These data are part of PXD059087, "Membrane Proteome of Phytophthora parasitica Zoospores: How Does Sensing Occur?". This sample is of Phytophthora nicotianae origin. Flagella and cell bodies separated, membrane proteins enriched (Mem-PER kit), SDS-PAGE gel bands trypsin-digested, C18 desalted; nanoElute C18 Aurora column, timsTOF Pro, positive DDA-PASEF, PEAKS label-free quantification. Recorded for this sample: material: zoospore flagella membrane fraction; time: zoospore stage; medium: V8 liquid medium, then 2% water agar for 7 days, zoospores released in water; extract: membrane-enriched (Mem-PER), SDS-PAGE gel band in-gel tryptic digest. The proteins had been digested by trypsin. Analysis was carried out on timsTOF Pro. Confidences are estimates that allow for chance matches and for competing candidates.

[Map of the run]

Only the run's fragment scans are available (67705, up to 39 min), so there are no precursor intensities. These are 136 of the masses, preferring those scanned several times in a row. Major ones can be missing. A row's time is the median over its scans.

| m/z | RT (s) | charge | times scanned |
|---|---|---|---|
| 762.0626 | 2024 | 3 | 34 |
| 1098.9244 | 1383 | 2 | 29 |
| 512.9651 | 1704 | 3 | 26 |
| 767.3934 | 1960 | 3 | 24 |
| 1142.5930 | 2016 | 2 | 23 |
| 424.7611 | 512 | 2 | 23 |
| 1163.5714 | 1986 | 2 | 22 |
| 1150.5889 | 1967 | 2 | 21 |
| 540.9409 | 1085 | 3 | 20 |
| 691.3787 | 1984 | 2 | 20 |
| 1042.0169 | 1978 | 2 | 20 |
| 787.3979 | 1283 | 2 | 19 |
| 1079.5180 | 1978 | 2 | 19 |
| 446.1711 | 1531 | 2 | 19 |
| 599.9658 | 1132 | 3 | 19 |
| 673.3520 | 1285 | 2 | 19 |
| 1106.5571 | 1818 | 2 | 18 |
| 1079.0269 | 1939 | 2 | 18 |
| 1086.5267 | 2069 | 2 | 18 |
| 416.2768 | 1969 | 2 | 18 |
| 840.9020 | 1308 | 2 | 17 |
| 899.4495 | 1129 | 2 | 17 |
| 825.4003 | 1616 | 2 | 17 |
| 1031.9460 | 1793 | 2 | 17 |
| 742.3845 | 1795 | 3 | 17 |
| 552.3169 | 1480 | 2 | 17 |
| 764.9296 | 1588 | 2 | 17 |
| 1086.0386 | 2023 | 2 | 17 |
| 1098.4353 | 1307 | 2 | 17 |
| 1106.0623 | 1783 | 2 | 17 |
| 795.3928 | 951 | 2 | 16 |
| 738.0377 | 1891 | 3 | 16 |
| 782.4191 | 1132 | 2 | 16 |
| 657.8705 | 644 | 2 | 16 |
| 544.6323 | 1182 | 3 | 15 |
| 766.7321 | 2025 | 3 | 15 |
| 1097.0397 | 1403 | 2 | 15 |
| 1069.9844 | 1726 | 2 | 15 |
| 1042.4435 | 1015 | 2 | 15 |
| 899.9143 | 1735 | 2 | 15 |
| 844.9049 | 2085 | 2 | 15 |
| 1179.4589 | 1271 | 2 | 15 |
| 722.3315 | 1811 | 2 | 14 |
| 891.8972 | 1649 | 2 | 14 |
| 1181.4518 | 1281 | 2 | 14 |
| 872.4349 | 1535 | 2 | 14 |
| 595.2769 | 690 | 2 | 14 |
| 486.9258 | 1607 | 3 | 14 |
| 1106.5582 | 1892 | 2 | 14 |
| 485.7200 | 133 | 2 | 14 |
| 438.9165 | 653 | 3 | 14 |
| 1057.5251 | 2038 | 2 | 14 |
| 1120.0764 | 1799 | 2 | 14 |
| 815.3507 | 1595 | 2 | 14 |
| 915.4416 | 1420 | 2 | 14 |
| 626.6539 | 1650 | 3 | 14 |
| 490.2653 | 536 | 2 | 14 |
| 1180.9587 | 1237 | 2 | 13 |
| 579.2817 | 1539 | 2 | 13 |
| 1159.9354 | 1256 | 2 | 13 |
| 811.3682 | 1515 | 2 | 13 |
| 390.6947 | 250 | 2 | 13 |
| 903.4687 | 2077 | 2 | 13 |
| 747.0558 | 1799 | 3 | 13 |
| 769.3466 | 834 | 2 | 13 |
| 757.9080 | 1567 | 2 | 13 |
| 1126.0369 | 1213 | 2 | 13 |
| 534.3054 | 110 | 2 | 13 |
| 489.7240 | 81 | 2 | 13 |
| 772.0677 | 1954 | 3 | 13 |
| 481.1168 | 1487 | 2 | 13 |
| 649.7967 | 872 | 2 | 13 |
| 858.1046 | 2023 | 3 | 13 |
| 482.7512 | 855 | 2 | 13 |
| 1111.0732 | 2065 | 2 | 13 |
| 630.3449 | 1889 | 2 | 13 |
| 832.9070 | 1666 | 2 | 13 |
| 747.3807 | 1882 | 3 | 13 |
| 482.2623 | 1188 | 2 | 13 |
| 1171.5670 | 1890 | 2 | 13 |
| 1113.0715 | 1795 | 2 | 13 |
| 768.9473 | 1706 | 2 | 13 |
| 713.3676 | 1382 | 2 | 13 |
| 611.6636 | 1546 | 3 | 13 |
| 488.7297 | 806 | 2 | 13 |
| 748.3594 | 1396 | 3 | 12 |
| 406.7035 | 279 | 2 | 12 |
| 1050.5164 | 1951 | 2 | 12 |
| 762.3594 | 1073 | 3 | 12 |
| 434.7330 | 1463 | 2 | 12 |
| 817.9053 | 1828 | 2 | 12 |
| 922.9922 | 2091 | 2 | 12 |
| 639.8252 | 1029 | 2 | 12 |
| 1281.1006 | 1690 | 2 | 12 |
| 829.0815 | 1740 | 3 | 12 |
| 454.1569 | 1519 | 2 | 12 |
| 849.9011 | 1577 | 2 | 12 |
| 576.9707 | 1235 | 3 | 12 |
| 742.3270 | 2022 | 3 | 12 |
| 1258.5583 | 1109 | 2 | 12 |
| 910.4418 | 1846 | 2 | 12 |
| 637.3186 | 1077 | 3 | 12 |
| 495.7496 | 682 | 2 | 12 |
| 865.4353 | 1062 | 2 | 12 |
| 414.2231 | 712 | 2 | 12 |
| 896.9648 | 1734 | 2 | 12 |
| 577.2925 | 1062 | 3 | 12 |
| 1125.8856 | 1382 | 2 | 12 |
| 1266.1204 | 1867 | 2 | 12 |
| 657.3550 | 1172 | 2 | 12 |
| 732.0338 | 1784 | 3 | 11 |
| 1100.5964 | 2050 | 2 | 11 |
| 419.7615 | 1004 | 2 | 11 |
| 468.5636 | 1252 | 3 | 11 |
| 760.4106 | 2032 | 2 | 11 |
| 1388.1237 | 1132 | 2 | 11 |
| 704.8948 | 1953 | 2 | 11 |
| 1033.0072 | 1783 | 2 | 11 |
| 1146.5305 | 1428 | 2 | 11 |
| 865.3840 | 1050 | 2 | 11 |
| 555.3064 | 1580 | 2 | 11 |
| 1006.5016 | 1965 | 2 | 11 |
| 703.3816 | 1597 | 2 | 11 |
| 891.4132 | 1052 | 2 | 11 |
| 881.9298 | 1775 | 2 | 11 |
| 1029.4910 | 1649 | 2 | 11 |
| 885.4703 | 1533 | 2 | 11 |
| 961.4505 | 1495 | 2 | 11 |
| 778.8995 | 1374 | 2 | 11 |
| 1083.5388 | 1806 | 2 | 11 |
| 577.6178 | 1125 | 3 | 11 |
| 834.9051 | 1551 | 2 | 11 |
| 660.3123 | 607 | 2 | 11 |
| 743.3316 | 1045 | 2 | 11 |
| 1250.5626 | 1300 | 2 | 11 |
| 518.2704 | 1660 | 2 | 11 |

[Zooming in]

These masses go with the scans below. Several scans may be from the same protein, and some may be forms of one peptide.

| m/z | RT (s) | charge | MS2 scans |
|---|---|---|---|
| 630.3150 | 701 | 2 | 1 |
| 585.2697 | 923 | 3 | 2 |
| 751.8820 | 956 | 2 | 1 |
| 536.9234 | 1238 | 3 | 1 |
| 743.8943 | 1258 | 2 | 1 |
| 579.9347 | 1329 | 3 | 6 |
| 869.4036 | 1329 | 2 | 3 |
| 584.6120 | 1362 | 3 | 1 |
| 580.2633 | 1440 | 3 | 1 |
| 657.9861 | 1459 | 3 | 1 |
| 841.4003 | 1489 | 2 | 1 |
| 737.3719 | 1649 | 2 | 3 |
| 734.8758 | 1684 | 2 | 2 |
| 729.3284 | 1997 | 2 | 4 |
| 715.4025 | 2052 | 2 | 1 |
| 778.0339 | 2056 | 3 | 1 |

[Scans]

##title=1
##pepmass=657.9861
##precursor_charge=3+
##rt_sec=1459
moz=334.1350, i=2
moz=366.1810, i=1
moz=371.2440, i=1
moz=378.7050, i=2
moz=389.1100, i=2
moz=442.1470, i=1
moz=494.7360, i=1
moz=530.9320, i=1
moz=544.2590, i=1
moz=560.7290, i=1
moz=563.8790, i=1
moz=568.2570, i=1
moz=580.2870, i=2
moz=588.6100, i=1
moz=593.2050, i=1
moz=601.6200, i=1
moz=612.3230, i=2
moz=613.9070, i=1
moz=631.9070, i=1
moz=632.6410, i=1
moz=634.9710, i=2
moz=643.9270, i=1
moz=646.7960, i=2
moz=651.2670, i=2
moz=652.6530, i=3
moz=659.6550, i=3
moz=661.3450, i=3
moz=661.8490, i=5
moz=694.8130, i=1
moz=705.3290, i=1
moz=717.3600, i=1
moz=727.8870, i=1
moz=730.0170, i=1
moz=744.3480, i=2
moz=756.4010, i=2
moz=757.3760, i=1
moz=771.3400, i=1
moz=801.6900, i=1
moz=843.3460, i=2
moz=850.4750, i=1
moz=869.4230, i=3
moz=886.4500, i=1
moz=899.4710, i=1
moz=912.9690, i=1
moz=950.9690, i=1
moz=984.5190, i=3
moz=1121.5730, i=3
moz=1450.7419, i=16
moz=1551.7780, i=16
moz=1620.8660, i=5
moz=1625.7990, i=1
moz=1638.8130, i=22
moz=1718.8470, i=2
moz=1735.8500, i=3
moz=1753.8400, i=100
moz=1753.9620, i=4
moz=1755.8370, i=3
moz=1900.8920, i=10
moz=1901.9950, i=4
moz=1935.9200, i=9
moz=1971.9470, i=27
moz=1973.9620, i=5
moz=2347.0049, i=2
Candidates, best first: {"AFDSTEVTHVEGNVDPVR": "99%"}
Peak identities: {"y3": 371.2440, "y7": 756.4010, "y7^2+": 378.7050, "y9": 984.5190, "y10": 1121.5730, "y12^2+": 661.3450, "y13": 1450.7419, "y14": 1551.7780, "y15": 1638.8130, "y16": 1753.8400, "y17": 1900.8920, "y17^2+": 950.9690, "b3": 334.1350, "b6": 651.2670, "b10^2+": 544.2590, "y13-NH3^2+": 717.3600, "y16-H2O": 1735.8500, "parent": 1971.9470, "HVE internal": 366.1810}

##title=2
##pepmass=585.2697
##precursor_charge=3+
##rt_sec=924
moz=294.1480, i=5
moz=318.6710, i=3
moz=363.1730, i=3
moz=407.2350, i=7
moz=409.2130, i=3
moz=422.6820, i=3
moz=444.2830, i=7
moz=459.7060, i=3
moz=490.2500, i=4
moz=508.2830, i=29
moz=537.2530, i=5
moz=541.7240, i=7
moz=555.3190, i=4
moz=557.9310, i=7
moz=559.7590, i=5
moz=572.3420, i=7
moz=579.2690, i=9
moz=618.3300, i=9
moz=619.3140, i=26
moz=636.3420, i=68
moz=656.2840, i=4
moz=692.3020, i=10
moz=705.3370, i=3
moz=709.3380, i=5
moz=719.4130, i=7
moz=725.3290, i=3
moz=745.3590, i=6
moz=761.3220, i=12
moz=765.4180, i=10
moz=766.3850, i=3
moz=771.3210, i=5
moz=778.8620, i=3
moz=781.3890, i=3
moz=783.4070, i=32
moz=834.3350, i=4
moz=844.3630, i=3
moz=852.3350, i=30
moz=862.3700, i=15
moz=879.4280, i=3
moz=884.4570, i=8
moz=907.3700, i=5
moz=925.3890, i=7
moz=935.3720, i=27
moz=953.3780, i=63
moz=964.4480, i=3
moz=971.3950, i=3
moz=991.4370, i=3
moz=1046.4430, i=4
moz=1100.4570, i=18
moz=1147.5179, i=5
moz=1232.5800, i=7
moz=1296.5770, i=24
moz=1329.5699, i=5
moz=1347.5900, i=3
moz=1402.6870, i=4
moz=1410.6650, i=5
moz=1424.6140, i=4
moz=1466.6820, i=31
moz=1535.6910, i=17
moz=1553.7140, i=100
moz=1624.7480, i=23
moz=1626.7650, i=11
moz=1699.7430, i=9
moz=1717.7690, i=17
Candidates, best first: {"EASGIHDC(cam)TFQTIM(ox)K": "99%"}
Peak identities: {"y2": 294.1480, "y3": 407.2350, "y4": 508.2830, "y5": 636.3420, "y5^2+": 318.6710, "y6": 783.4070, "y7": 884.4570, "y10": 1296.5770, "y11^2+": 705.3370, "y12": 1466.6820, "y13": 1553.7140, "y14": 1624.7480, "b9": 971.3950, "b12": 1347.5900, "y4-CH4SO": 444.2830, "y5-CH4SO": 572.3420, "y5-H2O": 618.3300, "y5-NH3": 619.3140, "y6-CH4SO": 719.4130, "y6-NH3": 766.3850, "y10-CH4SO": 1232.5800, "y12-CH4SO": 1402.6870, "y12-NH3^2+": 725.3290, "y13-H2O": 1535.6910, "b7-H2O": 692.3020, "b8-H2O": 852.3350, "b9-H2O": 953.3780, "b10-H2O": 1100.4570, "b12-H2O": 1329.5699, "parent-H2O^3+": 579.2690}

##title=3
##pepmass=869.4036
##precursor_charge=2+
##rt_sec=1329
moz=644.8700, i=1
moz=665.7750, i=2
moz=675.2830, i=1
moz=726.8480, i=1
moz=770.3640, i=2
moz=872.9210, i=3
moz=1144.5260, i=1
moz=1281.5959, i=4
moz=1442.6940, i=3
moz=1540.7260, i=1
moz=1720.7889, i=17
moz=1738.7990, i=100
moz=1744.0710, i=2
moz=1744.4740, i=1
Candidates, best first: {"EASGIHDC(cam)TFQTIMK": "60%"}
Peak identities: {"b12-NH3^2+": 665.7750}

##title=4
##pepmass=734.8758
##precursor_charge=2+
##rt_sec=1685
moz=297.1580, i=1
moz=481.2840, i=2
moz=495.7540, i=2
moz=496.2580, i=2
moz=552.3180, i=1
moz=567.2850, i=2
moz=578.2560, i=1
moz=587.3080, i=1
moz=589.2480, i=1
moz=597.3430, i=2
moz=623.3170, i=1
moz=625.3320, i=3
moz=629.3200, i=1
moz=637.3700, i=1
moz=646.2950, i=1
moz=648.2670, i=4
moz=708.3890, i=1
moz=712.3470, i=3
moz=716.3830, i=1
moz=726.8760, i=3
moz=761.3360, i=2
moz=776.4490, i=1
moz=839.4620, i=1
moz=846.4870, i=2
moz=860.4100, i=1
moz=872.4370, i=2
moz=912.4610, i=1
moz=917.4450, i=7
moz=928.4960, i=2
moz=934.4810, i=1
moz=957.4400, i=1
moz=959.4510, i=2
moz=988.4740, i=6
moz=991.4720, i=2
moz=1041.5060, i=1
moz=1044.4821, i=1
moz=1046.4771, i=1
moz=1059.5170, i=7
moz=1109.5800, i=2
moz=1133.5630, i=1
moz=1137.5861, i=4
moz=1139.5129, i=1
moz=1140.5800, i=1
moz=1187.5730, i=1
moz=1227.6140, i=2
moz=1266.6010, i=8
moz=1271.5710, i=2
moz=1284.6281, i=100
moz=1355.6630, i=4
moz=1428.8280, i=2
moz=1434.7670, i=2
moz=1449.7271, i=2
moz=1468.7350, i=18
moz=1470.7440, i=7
Candidates, best first: {"LAPQAAGVIHTDFE": "99%"}
Peak identities: {"y5": 648.2670, "y7": 860.4100, "y8": 917.4450, "y9": 988.4740, "y10": 1059.5170, "y11": 1187.5730, "y12": 1284.6281, "y13": 1355.6630, "b5": 481.2840, "b6": 552.3180, "y10-H2O": 1041.5060, "y12-H2O": 1266.6010, "APQ internal": 297.1580}

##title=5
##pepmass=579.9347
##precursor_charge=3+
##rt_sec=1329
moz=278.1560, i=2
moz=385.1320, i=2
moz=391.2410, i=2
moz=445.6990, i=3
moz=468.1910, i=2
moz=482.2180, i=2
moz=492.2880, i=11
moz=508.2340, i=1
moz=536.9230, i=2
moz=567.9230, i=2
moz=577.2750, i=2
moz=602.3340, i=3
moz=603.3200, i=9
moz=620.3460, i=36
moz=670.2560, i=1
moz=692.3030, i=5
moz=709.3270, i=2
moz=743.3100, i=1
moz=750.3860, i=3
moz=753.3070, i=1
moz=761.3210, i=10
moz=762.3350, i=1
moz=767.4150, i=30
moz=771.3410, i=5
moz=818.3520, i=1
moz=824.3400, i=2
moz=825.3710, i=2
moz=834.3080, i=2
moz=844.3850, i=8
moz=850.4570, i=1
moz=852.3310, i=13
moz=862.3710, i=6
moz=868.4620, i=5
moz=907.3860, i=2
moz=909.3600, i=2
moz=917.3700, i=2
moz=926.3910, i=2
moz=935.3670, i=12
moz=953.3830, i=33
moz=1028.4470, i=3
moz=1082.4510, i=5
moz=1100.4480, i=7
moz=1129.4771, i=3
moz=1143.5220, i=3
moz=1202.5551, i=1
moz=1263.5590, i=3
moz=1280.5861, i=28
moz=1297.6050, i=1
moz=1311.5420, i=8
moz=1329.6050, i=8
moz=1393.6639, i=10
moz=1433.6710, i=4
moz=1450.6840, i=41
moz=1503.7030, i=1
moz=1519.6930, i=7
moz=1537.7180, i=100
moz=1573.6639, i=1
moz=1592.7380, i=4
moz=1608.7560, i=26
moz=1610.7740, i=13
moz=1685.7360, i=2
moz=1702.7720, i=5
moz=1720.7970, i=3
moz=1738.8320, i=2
Relative to scan 2, this peptide measures about 16.00 Da lighter. Moved by the same mass: scan 2's y4 to 492.2880, y5 to 620.3460, y6 to 767.4150, y7 to 868.4620, y10 to 1280.5861.
Candidates, best first: {"EASGIHDC(cam)TFQTIMK": "99%"}
Peak identities: {"y2": 278.1560, "y3": 391.2410, "y4": 492.2880, "y5": 620.3460, "y6": 767.4150, "y7": 868.4620, "y9": 1143.5220, "y10": 1280.5861, "y11": 1393.6639, "y12": 1450.6840, "y13": 1537.7180, "y14": 1608.7560, "y14^3+": 536.9230, "y5-H2O": 602.3340, "y5-NH3": 603.3200, "y6-NH3": 750.3860, "y7-H2O": 850.4570, "y10-NH3": 1263.5590, "y12-NH3": 1433.6710, "b6-H2O": 577.2750, "b7-H2O": 692.3030, "b8-H2O": 852.3310, "b9-H2O": 953.3830, "b10-H2O": 1100.4480}

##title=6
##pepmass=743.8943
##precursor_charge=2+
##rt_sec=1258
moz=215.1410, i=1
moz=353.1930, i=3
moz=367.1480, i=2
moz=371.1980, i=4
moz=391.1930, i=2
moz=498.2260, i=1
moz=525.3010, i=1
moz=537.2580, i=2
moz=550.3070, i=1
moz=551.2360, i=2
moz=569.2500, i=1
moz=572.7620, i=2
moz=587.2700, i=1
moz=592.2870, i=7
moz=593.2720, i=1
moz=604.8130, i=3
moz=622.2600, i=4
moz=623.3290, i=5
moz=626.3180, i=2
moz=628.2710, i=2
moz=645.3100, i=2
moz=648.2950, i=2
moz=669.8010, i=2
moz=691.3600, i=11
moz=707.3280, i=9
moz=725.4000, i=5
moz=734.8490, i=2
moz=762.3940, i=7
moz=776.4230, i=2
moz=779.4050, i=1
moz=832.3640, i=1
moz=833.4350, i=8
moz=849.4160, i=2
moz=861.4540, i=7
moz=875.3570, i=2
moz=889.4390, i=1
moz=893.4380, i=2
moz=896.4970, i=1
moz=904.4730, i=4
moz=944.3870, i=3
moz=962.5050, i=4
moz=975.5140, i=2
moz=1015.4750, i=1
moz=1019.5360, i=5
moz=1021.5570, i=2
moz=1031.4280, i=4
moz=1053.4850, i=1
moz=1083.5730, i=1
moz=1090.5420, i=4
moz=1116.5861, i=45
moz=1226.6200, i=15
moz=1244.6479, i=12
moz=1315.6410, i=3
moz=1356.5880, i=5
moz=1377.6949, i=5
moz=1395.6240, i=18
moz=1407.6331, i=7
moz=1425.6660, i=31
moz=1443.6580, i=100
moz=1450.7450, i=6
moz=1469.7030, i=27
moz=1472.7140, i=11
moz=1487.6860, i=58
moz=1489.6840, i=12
Candidates, best first: {"EIQPGTVAVGTMQR": "98%"}
Peak identities: {"y5": 592.2870, "y6": 691.3600, "y7": 762.3940, "y8": 861.4540, "y9": 962.5050, "y10": 1019.5360, "y11": 1116.5861, "y12": 1244.6479, "b3": 371.1980, "b6": 626.3180, "y12-H2O": 1226.6200, "b8-NH3": 779.4050, "a2": 215.1410}

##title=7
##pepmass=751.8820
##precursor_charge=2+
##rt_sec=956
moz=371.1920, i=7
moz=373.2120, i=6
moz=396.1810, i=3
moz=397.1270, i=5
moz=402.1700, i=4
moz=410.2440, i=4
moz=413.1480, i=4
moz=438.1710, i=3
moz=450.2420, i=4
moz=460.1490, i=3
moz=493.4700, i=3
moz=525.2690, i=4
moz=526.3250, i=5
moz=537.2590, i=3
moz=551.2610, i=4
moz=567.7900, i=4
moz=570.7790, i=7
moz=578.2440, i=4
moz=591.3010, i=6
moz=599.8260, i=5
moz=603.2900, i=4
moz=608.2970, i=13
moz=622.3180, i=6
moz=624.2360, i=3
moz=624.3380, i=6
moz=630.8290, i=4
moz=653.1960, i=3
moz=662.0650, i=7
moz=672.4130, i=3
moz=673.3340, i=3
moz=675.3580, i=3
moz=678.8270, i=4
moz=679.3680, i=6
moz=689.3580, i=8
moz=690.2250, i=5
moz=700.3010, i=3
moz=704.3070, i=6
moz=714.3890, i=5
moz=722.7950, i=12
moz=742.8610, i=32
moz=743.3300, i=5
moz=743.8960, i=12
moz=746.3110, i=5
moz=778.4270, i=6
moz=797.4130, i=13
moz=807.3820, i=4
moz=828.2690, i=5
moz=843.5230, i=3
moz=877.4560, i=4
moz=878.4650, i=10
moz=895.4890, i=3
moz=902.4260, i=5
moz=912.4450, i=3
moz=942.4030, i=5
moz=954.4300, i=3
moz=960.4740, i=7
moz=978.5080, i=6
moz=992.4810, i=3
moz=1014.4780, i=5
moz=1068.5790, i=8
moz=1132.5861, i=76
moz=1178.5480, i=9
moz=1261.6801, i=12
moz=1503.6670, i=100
Candidates, best first: {"EIQPGTVAVGTM(ox)QR": "90%"}
Peak identities: {"y4": 551.2610, "y8": 877.4560, "y9": 978.5080, "y11": 1132.5861, "y12^2+": 630.8290, "b3": 371.1920, "b5": 525.2690, "b9": 895.4890, "y7-CH4SO": 714.3890, "y11-CH4SO": 1068.5790, "y12-NH3^2+": 622.3180, "b4-H2O": 450.2420, "b6-H2O": 608.2970, "b9-NH3": 878.4650}

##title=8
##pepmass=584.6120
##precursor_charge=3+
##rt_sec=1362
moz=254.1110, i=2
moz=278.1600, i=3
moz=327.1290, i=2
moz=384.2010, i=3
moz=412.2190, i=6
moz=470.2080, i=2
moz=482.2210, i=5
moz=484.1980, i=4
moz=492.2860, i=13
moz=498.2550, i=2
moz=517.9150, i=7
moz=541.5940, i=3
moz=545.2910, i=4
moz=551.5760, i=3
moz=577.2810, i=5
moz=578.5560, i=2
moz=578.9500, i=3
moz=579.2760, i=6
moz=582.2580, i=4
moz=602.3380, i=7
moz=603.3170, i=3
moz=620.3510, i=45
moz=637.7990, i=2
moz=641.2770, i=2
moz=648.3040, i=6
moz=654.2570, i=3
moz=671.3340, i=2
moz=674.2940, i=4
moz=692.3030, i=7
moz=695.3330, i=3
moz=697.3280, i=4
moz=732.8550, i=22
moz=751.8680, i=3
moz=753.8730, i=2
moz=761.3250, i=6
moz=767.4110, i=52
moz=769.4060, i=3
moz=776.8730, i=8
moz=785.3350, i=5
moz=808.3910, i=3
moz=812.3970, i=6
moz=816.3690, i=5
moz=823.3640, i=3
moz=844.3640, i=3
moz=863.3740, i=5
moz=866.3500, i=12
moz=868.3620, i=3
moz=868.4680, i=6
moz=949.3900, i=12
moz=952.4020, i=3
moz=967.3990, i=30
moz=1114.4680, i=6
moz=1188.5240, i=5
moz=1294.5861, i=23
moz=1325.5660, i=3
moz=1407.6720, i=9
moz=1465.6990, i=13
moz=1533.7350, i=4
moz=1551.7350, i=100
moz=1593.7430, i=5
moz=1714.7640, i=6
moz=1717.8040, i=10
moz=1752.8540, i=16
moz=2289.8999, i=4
Relative to scan 5, the neutral mass is about 14.03 Da heavier. Recurring here: scan 5's y4, y5, y6 and y7. Shifted by that mass, divided by the ion's charge: scan 5's y11 to 1407.6720, y13 to 1551.7350, y14^3+ to 541.5940.
Candidates, best first: {"EASGIHDC(pam)TFQTIMK": "75%"}
Peak identities: {"y4": 492.2860, "y5": 620.3510, "y6": 767.4110, "y7": 868.4680, "y9^2+": 579.2760, "y10": 1294.5861, "y11": 1407.6720, "y12^2+": 732.8550, "y13": 1551.7350, "y13^3+": 517.9150, "y14^3+": 541.5940, "y5-H2O": 602.3380, "y5-NH3": 603.3170, "y11-H2O^2+": 695.3330, "y13-H2O": 1533.7350, "b4-H2O": 327.1290, "b6-H2O": 577.2810, "b7-H2O": 692.3030, "b8-H2O": 866.3500, "b9-H2O": 967.3990, "b9-H2O^2+": 484.1980, "b10-H2O": 1114.4680}

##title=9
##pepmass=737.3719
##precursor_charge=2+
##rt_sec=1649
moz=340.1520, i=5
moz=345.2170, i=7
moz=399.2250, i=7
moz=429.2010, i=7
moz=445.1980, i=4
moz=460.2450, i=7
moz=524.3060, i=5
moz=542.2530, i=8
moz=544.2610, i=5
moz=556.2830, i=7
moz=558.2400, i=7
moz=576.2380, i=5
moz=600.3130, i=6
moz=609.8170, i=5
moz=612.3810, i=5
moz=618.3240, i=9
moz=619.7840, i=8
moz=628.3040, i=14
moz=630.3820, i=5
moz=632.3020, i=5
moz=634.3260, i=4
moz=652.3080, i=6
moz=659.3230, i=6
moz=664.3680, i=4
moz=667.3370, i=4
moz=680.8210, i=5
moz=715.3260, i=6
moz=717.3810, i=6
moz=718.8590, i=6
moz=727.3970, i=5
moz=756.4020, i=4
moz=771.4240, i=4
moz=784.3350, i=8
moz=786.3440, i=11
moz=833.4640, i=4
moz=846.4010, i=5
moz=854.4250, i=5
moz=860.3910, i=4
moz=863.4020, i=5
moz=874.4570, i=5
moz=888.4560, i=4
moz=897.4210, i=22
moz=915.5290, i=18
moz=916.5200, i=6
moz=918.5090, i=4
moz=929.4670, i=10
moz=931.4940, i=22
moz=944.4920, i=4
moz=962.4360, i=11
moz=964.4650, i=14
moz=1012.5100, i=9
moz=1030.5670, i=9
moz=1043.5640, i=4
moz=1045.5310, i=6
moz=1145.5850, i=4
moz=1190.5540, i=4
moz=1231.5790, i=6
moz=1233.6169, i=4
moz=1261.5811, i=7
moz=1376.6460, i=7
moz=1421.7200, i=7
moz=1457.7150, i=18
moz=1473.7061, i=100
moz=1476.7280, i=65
Candidates, best first: {"VIADLDNC(cam)LDPTK": "90%"}
Peak identities: {"y3": 345.2170, "y4": 460.2450, "y8": 962.4360, "y10": 1190.5540, "y11": 1261.5811, "b4": 399.2250}

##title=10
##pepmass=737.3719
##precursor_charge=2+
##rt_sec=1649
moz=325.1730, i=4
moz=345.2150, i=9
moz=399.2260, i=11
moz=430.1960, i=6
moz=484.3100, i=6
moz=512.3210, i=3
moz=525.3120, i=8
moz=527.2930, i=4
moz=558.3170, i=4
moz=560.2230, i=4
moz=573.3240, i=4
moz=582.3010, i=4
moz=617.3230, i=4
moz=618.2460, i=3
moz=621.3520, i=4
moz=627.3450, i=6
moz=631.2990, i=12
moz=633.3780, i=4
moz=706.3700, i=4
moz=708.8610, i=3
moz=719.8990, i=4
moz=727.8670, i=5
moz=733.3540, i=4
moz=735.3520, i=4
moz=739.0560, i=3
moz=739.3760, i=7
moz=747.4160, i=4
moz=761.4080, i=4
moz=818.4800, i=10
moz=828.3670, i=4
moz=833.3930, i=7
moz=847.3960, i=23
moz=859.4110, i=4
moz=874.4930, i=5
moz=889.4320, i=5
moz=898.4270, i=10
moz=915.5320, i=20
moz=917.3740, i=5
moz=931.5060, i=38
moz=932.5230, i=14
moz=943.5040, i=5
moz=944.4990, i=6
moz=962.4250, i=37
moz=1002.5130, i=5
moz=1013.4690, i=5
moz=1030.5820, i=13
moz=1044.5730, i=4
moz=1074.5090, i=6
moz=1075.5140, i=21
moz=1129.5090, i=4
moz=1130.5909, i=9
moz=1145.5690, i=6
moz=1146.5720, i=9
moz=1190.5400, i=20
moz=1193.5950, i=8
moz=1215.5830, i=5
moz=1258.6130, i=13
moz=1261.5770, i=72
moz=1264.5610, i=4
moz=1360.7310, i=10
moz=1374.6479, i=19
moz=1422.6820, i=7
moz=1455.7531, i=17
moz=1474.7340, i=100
Same precursor as scan 9 and at about the same time. Recurring here: scan 9's b4, y3, y8, y10 and y11.
Candidates, best first: {"VIADLDNC(cam)LDPTK": "99%"}
Peak identities: {"y3": 345.2150, "y5": 573.3240, "y6": 733.3540, "y7": 847.3960, "y8": 962.4250, "y9": 1075.5140, "y10": 1190.5400, "y11": 1261.5770, "y11^2+": 631.2990, "y12": 1374.6479, "b4": 399.2260, "b6": 627.3450, "b10": 1129.5090}

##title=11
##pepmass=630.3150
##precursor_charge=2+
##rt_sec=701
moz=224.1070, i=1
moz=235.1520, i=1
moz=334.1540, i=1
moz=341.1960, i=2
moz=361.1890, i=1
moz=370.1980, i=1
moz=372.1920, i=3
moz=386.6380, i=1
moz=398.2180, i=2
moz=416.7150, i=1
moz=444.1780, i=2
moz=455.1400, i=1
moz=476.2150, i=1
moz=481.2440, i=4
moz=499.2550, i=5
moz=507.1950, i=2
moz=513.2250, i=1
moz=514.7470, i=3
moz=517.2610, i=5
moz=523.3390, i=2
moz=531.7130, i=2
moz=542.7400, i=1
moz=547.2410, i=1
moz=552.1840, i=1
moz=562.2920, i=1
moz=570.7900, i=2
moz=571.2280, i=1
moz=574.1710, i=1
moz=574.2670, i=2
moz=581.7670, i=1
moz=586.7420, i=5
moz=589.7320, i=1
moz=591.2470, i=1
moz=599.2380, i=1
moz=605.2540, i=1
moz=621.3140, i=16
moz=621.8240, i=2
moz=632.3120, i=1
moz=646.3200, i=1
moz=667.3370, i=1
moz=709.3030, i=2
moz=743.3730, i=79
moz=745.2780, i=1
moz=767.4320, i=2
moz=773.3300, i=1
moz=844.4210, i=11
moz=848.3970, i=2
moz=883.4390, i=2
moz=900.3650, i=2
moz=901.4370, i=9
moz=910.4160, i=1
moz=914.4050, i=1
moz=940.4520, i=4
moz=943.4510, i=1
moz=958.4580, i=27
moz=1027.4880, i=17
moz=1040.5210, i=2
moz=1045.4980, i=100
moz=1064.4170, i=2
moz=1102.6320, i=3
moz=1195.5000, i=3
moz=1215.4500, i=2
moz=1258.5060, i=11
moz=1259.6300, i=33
Candidates, best first: {"TISGGTPAVDADR": "99%"}
Peak identities: {"y3": 361.1890, "y4": 476.2150, "y6": 646.3200, "y7": 743.3730, "y7^2+": 372.1920, "y8": 844.4210, "y9": 901.4370, "y10": 958.4580, "y11": 1045.4980, "b6": 517.2610, "y9-H2O": 883.4390, "y10-H2O": 940.4520, "y11-H2O": 1027.4880, "y11-NH3^2+": 514.7470, "y12-H2O^2+": 570.7900, "b6-H2O": 499.2550, "b8-H2O": 667.3370, "parent-H2O^2+": 621.3140, "parent": 1259.6300}

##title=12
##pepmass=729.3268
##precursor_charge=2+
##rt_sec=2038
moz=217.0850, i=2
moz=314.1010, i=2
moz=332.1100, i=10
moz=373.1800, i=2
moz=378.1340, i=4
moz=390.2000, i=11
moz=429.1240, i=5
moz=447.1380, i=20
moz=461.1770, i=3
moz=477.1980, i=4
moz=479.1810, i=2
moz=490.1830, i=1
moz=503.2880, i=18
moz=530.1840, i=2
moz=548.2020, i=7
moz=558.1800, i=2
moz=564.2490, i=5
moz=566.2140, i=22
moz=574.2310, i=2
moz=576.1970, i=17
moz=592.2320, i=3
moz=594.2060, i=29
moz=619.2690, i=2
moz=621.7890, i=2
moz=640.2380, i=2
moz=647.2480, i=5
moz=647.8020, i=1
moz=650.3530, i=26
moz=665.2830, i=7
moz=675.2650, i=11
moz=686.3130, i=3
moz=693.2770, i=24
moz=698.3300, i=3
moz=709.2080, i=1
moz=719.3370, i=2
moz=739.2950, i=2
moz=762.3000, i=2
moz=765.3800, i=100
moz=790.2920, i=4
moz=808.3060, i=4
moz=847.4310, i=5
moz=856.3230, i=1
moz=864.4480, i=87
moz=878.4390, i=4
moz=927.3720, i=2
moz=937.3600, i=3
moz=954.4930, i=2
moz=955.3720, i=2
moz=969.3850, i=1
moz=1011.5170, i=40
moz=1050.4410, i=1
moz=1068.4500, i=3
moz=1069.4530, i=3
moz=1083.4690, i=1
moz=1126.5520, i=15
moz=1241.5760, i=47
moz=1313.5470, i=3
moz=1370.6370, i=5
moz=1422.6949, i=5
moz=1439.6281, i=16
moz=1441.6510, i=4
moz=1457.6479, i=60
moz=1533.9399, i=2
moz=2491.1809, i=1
Candidates, best first: unidentified
Several fragments fit a peptide of similar m/z: SEDDFVNFLNEK, charge 2, m/z 728.83; its peaks: b3 332.1100, y3 390.2000, b4 447.1380, b5 594.2060, y5 650.3530, b6 693.2770

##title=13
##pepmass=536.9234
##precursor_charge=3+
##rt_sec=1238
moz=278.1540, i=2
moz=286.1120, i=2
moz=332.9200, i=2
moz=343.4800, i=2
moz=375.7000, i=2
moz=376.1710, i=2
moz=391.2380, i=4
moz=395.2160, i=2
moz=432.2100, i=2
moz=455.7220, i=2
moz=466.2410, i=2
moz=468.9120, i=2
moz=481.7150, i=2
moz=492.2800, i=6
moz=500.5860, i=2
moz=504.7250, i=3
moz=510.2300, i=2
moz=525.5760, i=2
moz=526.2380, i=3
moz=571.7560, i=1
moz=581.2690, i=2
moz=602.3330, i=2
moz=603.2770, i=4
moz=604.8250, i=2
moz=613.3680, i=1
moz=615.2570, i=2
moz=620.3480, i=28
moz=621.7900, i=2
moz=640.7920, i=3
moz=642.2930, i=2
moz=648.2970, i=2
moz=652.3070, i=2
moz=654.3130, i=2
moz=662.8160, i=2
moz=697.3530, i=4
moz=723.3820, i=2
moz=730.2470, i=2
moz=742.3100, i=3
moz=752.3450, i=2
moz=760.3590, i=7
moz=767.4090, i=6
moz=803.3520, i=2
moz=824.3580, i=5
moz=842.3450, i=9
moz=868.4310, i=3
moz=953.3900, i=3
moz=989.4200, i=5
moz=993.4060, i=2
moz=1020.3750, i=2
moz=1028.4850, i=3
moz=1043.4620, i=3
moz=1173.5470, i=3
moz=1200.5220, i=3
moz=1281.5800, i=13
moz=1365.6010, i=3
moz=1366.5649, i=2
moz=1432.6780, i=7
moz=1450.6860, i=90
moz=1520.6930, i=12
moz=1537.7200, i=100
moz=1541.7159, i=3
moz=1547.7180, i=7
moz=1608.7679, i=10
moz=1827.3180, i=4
Compared with scan 5, this peptide measures about 129.03 Da lighter. Recurring here: that scan's y2, y3, y4, y5, y6, y12 and y13.
Candidates, best first: {"ASGIHDC(cam)TFQTIMK": "99%"}
Peak identities: {"y2": 278.1540, "y3": 391.2380, "y4": 492.2800, "y5": 620.3480, "y6": 767.4090, "y8": 1028.4850, "y10^2+": 640.7920, "y12": 1450.6860, "y13": 1537.7200, "b5": 466.2410, "b6": 581.2690, "b8": 842.3450, "b9": 989.4200, "y5-H2O": 602.3330, "y6-NH3^2+": 375.7000, "y12-H2O": 1432.6780, "y13-NH3": 1520.6930, "y13-H2O^2+": 760.3590, "b11-H2O": 1200.5220}

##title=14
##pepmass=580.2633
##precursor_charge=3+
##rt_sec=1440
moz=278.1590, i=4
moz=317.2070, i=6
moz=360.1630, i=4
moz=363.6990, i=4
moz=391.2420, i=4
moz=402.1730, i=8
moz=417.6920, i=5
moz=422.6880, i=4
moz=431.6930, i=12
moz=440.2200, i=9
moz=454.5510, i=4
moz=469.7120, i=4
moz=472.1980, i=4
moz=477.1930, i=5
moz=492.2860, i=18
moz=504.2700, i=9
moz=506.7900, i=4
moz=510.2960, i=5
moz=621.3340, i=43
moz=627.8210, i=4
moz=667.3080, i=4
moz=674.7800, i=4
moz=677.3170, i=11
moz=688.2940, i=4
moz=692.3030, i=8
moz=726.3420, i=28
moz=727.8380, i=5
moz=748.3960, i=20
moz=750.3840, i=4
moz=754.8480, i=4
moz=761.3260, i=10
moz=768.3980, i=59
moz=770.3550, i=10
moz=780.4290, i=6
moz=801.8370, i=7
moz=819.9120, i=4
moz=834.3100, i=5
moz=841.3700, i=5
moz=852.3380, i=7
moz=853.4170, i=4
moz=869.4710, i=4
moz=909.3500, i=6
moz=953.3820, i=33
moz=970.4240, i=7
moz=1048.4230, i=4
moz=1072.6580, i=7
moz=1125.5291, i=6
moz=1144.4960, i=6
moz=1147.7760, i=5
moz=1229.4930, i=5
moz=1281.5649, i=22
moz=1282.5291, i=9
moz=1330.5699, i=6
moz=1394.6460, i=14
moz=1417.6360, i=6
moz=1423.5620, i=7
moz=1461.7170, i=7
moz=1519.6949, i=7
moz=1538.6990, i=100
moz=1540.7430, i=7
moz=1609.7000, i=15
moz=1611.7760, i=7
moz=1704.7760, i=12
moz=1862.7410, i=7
Compared with scan 5, the neutral mass is about 0.99 Da heavier. Recurring here: that scan's y3 and y4. Shifted by that mass: scan 5's y5 to 621.3340, y6 to 768.3980, y9 to 1144.4960, y10 to 1281.5649, y11 to 1394.6460.
Candidates, best first: {"EASGIHDC(cam)TFQ(deam)TIMK": "99%"}
Peak identities: {"y3": 391.2420, "y4": 492.2860, "y5": 621.3340, "y6": 768.3980, "y9": 1144.4960, "y10": 1281.5649, "y11": 1394.6460, "y12^2+": 726.3420, "y13": 1538.6990, "b12^2+": 674.7800, "y6-H2O": 750.3840, "b5-H2O": 440.2200, "b7-H2O": 692.3030, "b8-H2O": 852.3380, "b9-H2O": 953.3820, "b9-H2O^2+": 477.1930, "b11-H2O": 1229.4930}

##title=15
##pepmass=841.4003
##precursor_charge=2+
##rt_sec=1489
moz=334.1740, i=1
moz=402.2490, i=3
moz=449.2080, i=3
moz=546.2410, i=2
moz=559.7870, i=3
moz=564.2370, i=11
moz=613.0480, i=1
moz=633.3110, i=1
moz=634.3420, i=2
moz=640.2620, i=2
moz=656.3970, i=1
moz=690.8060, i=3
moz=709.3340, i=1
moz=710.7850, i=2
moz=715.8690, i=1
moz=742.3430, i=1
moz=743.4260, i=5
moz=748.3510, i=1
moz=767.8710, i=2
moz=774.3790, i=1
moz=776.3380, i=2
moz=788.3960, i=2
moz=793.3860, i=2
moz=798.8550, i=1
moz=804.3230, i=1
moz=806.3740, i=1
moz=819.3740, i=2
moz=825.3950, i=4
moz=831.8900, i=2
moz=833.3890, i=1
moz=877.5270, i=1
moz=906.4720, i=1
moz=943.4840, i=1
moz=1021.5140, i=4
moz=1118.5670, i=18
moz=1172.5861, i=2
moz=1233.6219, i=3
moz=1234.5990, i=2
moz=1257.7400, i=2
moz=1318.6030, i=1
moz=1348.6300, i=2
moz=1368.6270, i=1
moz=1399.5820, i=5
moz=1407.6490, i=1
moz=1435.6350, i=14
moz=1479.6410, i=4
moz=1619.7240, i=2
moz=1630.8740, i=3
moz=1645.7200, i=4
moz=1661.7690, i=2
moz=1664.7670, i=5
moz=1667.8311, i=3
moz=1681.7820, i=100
Candidates, best first: {"FVSDDPDYNNLVQR": "99%"}
Peak identities: {"y3": 402.2490, "y6": 743.4260, "y7": 906.4720, "y8": 1021.5140, "y9": 1118.5670, "y9^2+": 559.7870, "y11": 1348.6300, "y12": 1435.6350, "y13^2+": 767.8710, "b3": 334.1740, "b4": 449.2080, "b5": 564.2370, "y12-H2O^2+": 709.3340}

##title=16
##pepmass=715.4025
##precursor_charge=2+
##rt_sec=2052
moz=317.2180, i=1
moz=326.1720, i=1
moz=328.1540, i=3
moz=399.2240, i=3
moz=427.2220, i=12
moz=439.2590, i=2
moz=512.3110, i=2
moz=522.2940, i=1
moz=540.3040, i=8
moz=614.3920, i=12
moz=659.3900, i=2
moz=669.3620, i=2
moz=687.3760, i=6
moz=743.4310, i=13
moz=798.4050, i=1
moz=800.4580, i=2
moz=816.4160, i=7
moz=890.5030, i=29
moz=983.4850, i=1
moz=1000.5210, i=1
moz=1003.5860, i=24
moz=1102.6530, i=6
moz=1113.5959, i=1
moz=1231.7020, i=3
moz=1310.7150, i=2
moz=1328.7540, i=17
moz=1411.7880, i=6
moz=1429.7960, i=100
Candidates, best first: {"TPEVLFQ(deam)PSLIGK": "99%"}
Peak identities: {"y3": 317.2180, "y6": 614.3920, "y7": 743.4310, "y8": 890.5030, "y9": 1003.5860, "y10": 1102.6530, "y11": 1231.7020, "y12": 1328.7540, "b3": 328.1540, "b4": 427.2220, "b5": 540.3040, "b6": 687.3760, "b7": 816.4160, "b9": 1000.5210, "b10": 1113.5959, "b5-H2O": 522.2940, "b6-H2O": 669.3620, "b7-H2O": 798.4050, "b9-NH3": 983.4850, "a4": 399.2240, "a5": 512.3110, "parent": 1429.7960, "PEV internal": 326.1720, "PEVL internal": 439.2590}

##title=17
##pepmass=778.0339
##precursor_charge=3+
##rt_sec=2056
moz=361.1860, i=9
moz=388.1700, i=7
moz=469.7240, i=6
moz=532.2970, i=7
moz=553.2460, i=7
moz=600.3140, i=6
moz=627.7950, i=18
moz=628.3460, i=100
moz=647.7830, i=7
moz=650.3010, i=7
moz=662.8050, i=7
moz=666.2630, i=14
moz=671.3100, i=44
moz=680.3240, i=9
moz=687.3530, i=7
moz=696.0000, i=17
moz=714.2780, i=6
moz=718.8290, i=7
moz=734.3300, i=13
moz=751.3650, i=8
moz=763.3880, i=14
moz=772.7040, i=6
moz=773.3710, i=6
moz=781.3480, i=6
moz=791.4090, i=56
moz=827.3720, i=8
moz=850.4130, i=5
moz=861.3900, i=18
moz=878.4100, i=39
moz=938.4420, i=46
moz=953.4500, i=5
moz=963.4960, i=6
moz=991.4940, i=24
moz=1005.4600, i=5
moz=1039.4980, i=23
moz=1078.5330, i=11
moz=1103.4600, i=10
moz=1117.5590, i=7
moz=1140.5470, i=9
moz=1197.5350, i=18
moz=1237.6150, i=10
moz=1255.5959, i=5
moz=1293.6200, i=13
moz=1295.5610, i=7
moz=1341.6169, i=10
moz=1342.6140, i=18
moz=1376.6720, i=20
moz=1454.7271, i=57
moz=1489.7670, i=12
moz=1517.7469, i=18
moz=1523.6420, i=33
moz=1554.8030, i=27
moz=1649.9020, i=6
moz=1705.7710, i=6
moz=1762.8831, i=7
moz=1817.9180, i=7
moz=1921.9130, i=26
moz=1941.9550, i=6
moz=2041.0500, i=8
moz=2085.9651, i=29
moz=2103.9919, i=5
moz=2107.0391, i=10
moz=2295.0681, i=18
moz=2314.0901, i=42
Candidates, best first: {"DLYC(cam)NIVLSGGTTM(ox)YPGIGER": "99%"}
Peak identities: {"y3": 361.1860, "y6": 628.3460, "y7": 791.4090, "y8": 938.4420, "y8^2+": 469.7240, "y9": 1039.4980, "y10": 1140.5470, "y12^2+": 627.7950, "y13": 1341.6169, "y13^2+": 671.3100, "y19": 2103.9919, "b5": 666.2630, "b7": 878.4100, "b8": 991.4940, "b9": 1078.5330, "b12": 1293.6200, "y13-NH3^2+": 662.8050, "y15-CH4SO": 1489.7670, "y17-H2O": 1762.8831, "y19-H2O": 2085.9651, "b7-NH3": 861.3900, "b13-H2O": 1376.6720, "a7": 850.4130, "a8": 963.4960}

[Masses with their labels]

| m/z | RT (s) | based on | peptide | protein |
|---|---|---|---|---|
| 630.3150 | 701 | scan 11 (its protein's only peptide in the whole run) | TISGGTPAVDADR | Jacalin-type lectin domain-containing protein (A0A0W8CM08) (rests on one peptide) |
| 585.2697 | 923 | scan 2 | EASGIHDC(cam)TFQTIM(ox)K | Actin-1 (W2IIE4) |
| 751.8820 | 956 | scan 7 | EIQPGTVAVGTM(ox)QR | Vesicle-fusing ATPase (W2G0Z2) |
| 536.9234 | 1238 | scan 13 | ASGIHDC(cam)TFQTIMK | Actin-1 (W2IIE4) |
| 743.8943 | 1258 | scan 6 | EIQPGTVAVGTMQR | Vesicle-fusing ATPase (W2G0Z2) |
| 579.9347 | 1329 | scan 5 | EASGIHDC(cam)TFQTIMK | Actin-1 (W2IIE4) |
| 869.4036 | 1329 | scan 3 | EASGIHDC(cam)TFQTIMK (uncertain) | Actin-1 (W2IIE4), if the peptide is right |
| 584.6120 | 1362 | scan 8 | EASGIHDC(pam)TFQTIMK (uncertain) | Actin-1 (W2IIE4), if the peptide is right |
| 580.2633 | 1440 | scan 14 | EASGIHDC(cam)TFQ(deam)TIMK | Actin-1 (W2IIE4) |
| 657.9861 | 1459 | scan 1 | AFDSTEVTHVEGNVDPVR | Obg-like ATPase 1 (W2KQH9) |
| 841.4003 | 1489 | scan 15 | FVSDDPDYNNLVQR | Vesicle-fusing ATPase (W2G0Z2) |
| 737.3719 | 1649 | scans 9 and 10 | VIADLDNC(cam)LDPTK | Vesicle-fusing ATPase (W2G0Z2) |
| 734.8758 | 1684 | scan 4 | LAPQAAGVIHTDFE | Obg-like ATPase 1 (W2KQH9) |
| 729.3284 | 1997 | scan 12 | unassigned | - |
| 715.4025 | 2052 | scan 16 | TPEVLFQ(deam)PSLIGK | Actin-1 (W2IIE4) |
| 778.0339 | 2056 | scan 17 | DLYC(cam)NIVLSGGTTM(ox)YPGIGER | Actin-1 (W2IIE4) |

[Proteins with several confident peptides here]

- Scans 1 and 4: 2 peptides of Obg-like ATPase 1 (L917_13440, W2KQH9). These scans cover residues 126-143 and 327-340 of its 424 residues.
- Scans 2, 5, 13, 14, 16 and 17: 4 peptides of Actin-1 (L914_14321, W2IIE4). These scans cover residues 258-285 and 293-313 of its 376 residues. Scans 3 and 8 may belong here too.
- Scans 6, 7, 9, 10 and 15: 3 peptides of Vesicle-fusing ATPase (AM587_10010995, W2G0Z2). These scans cover residues 67-80 and 433-459 of its 765 residues.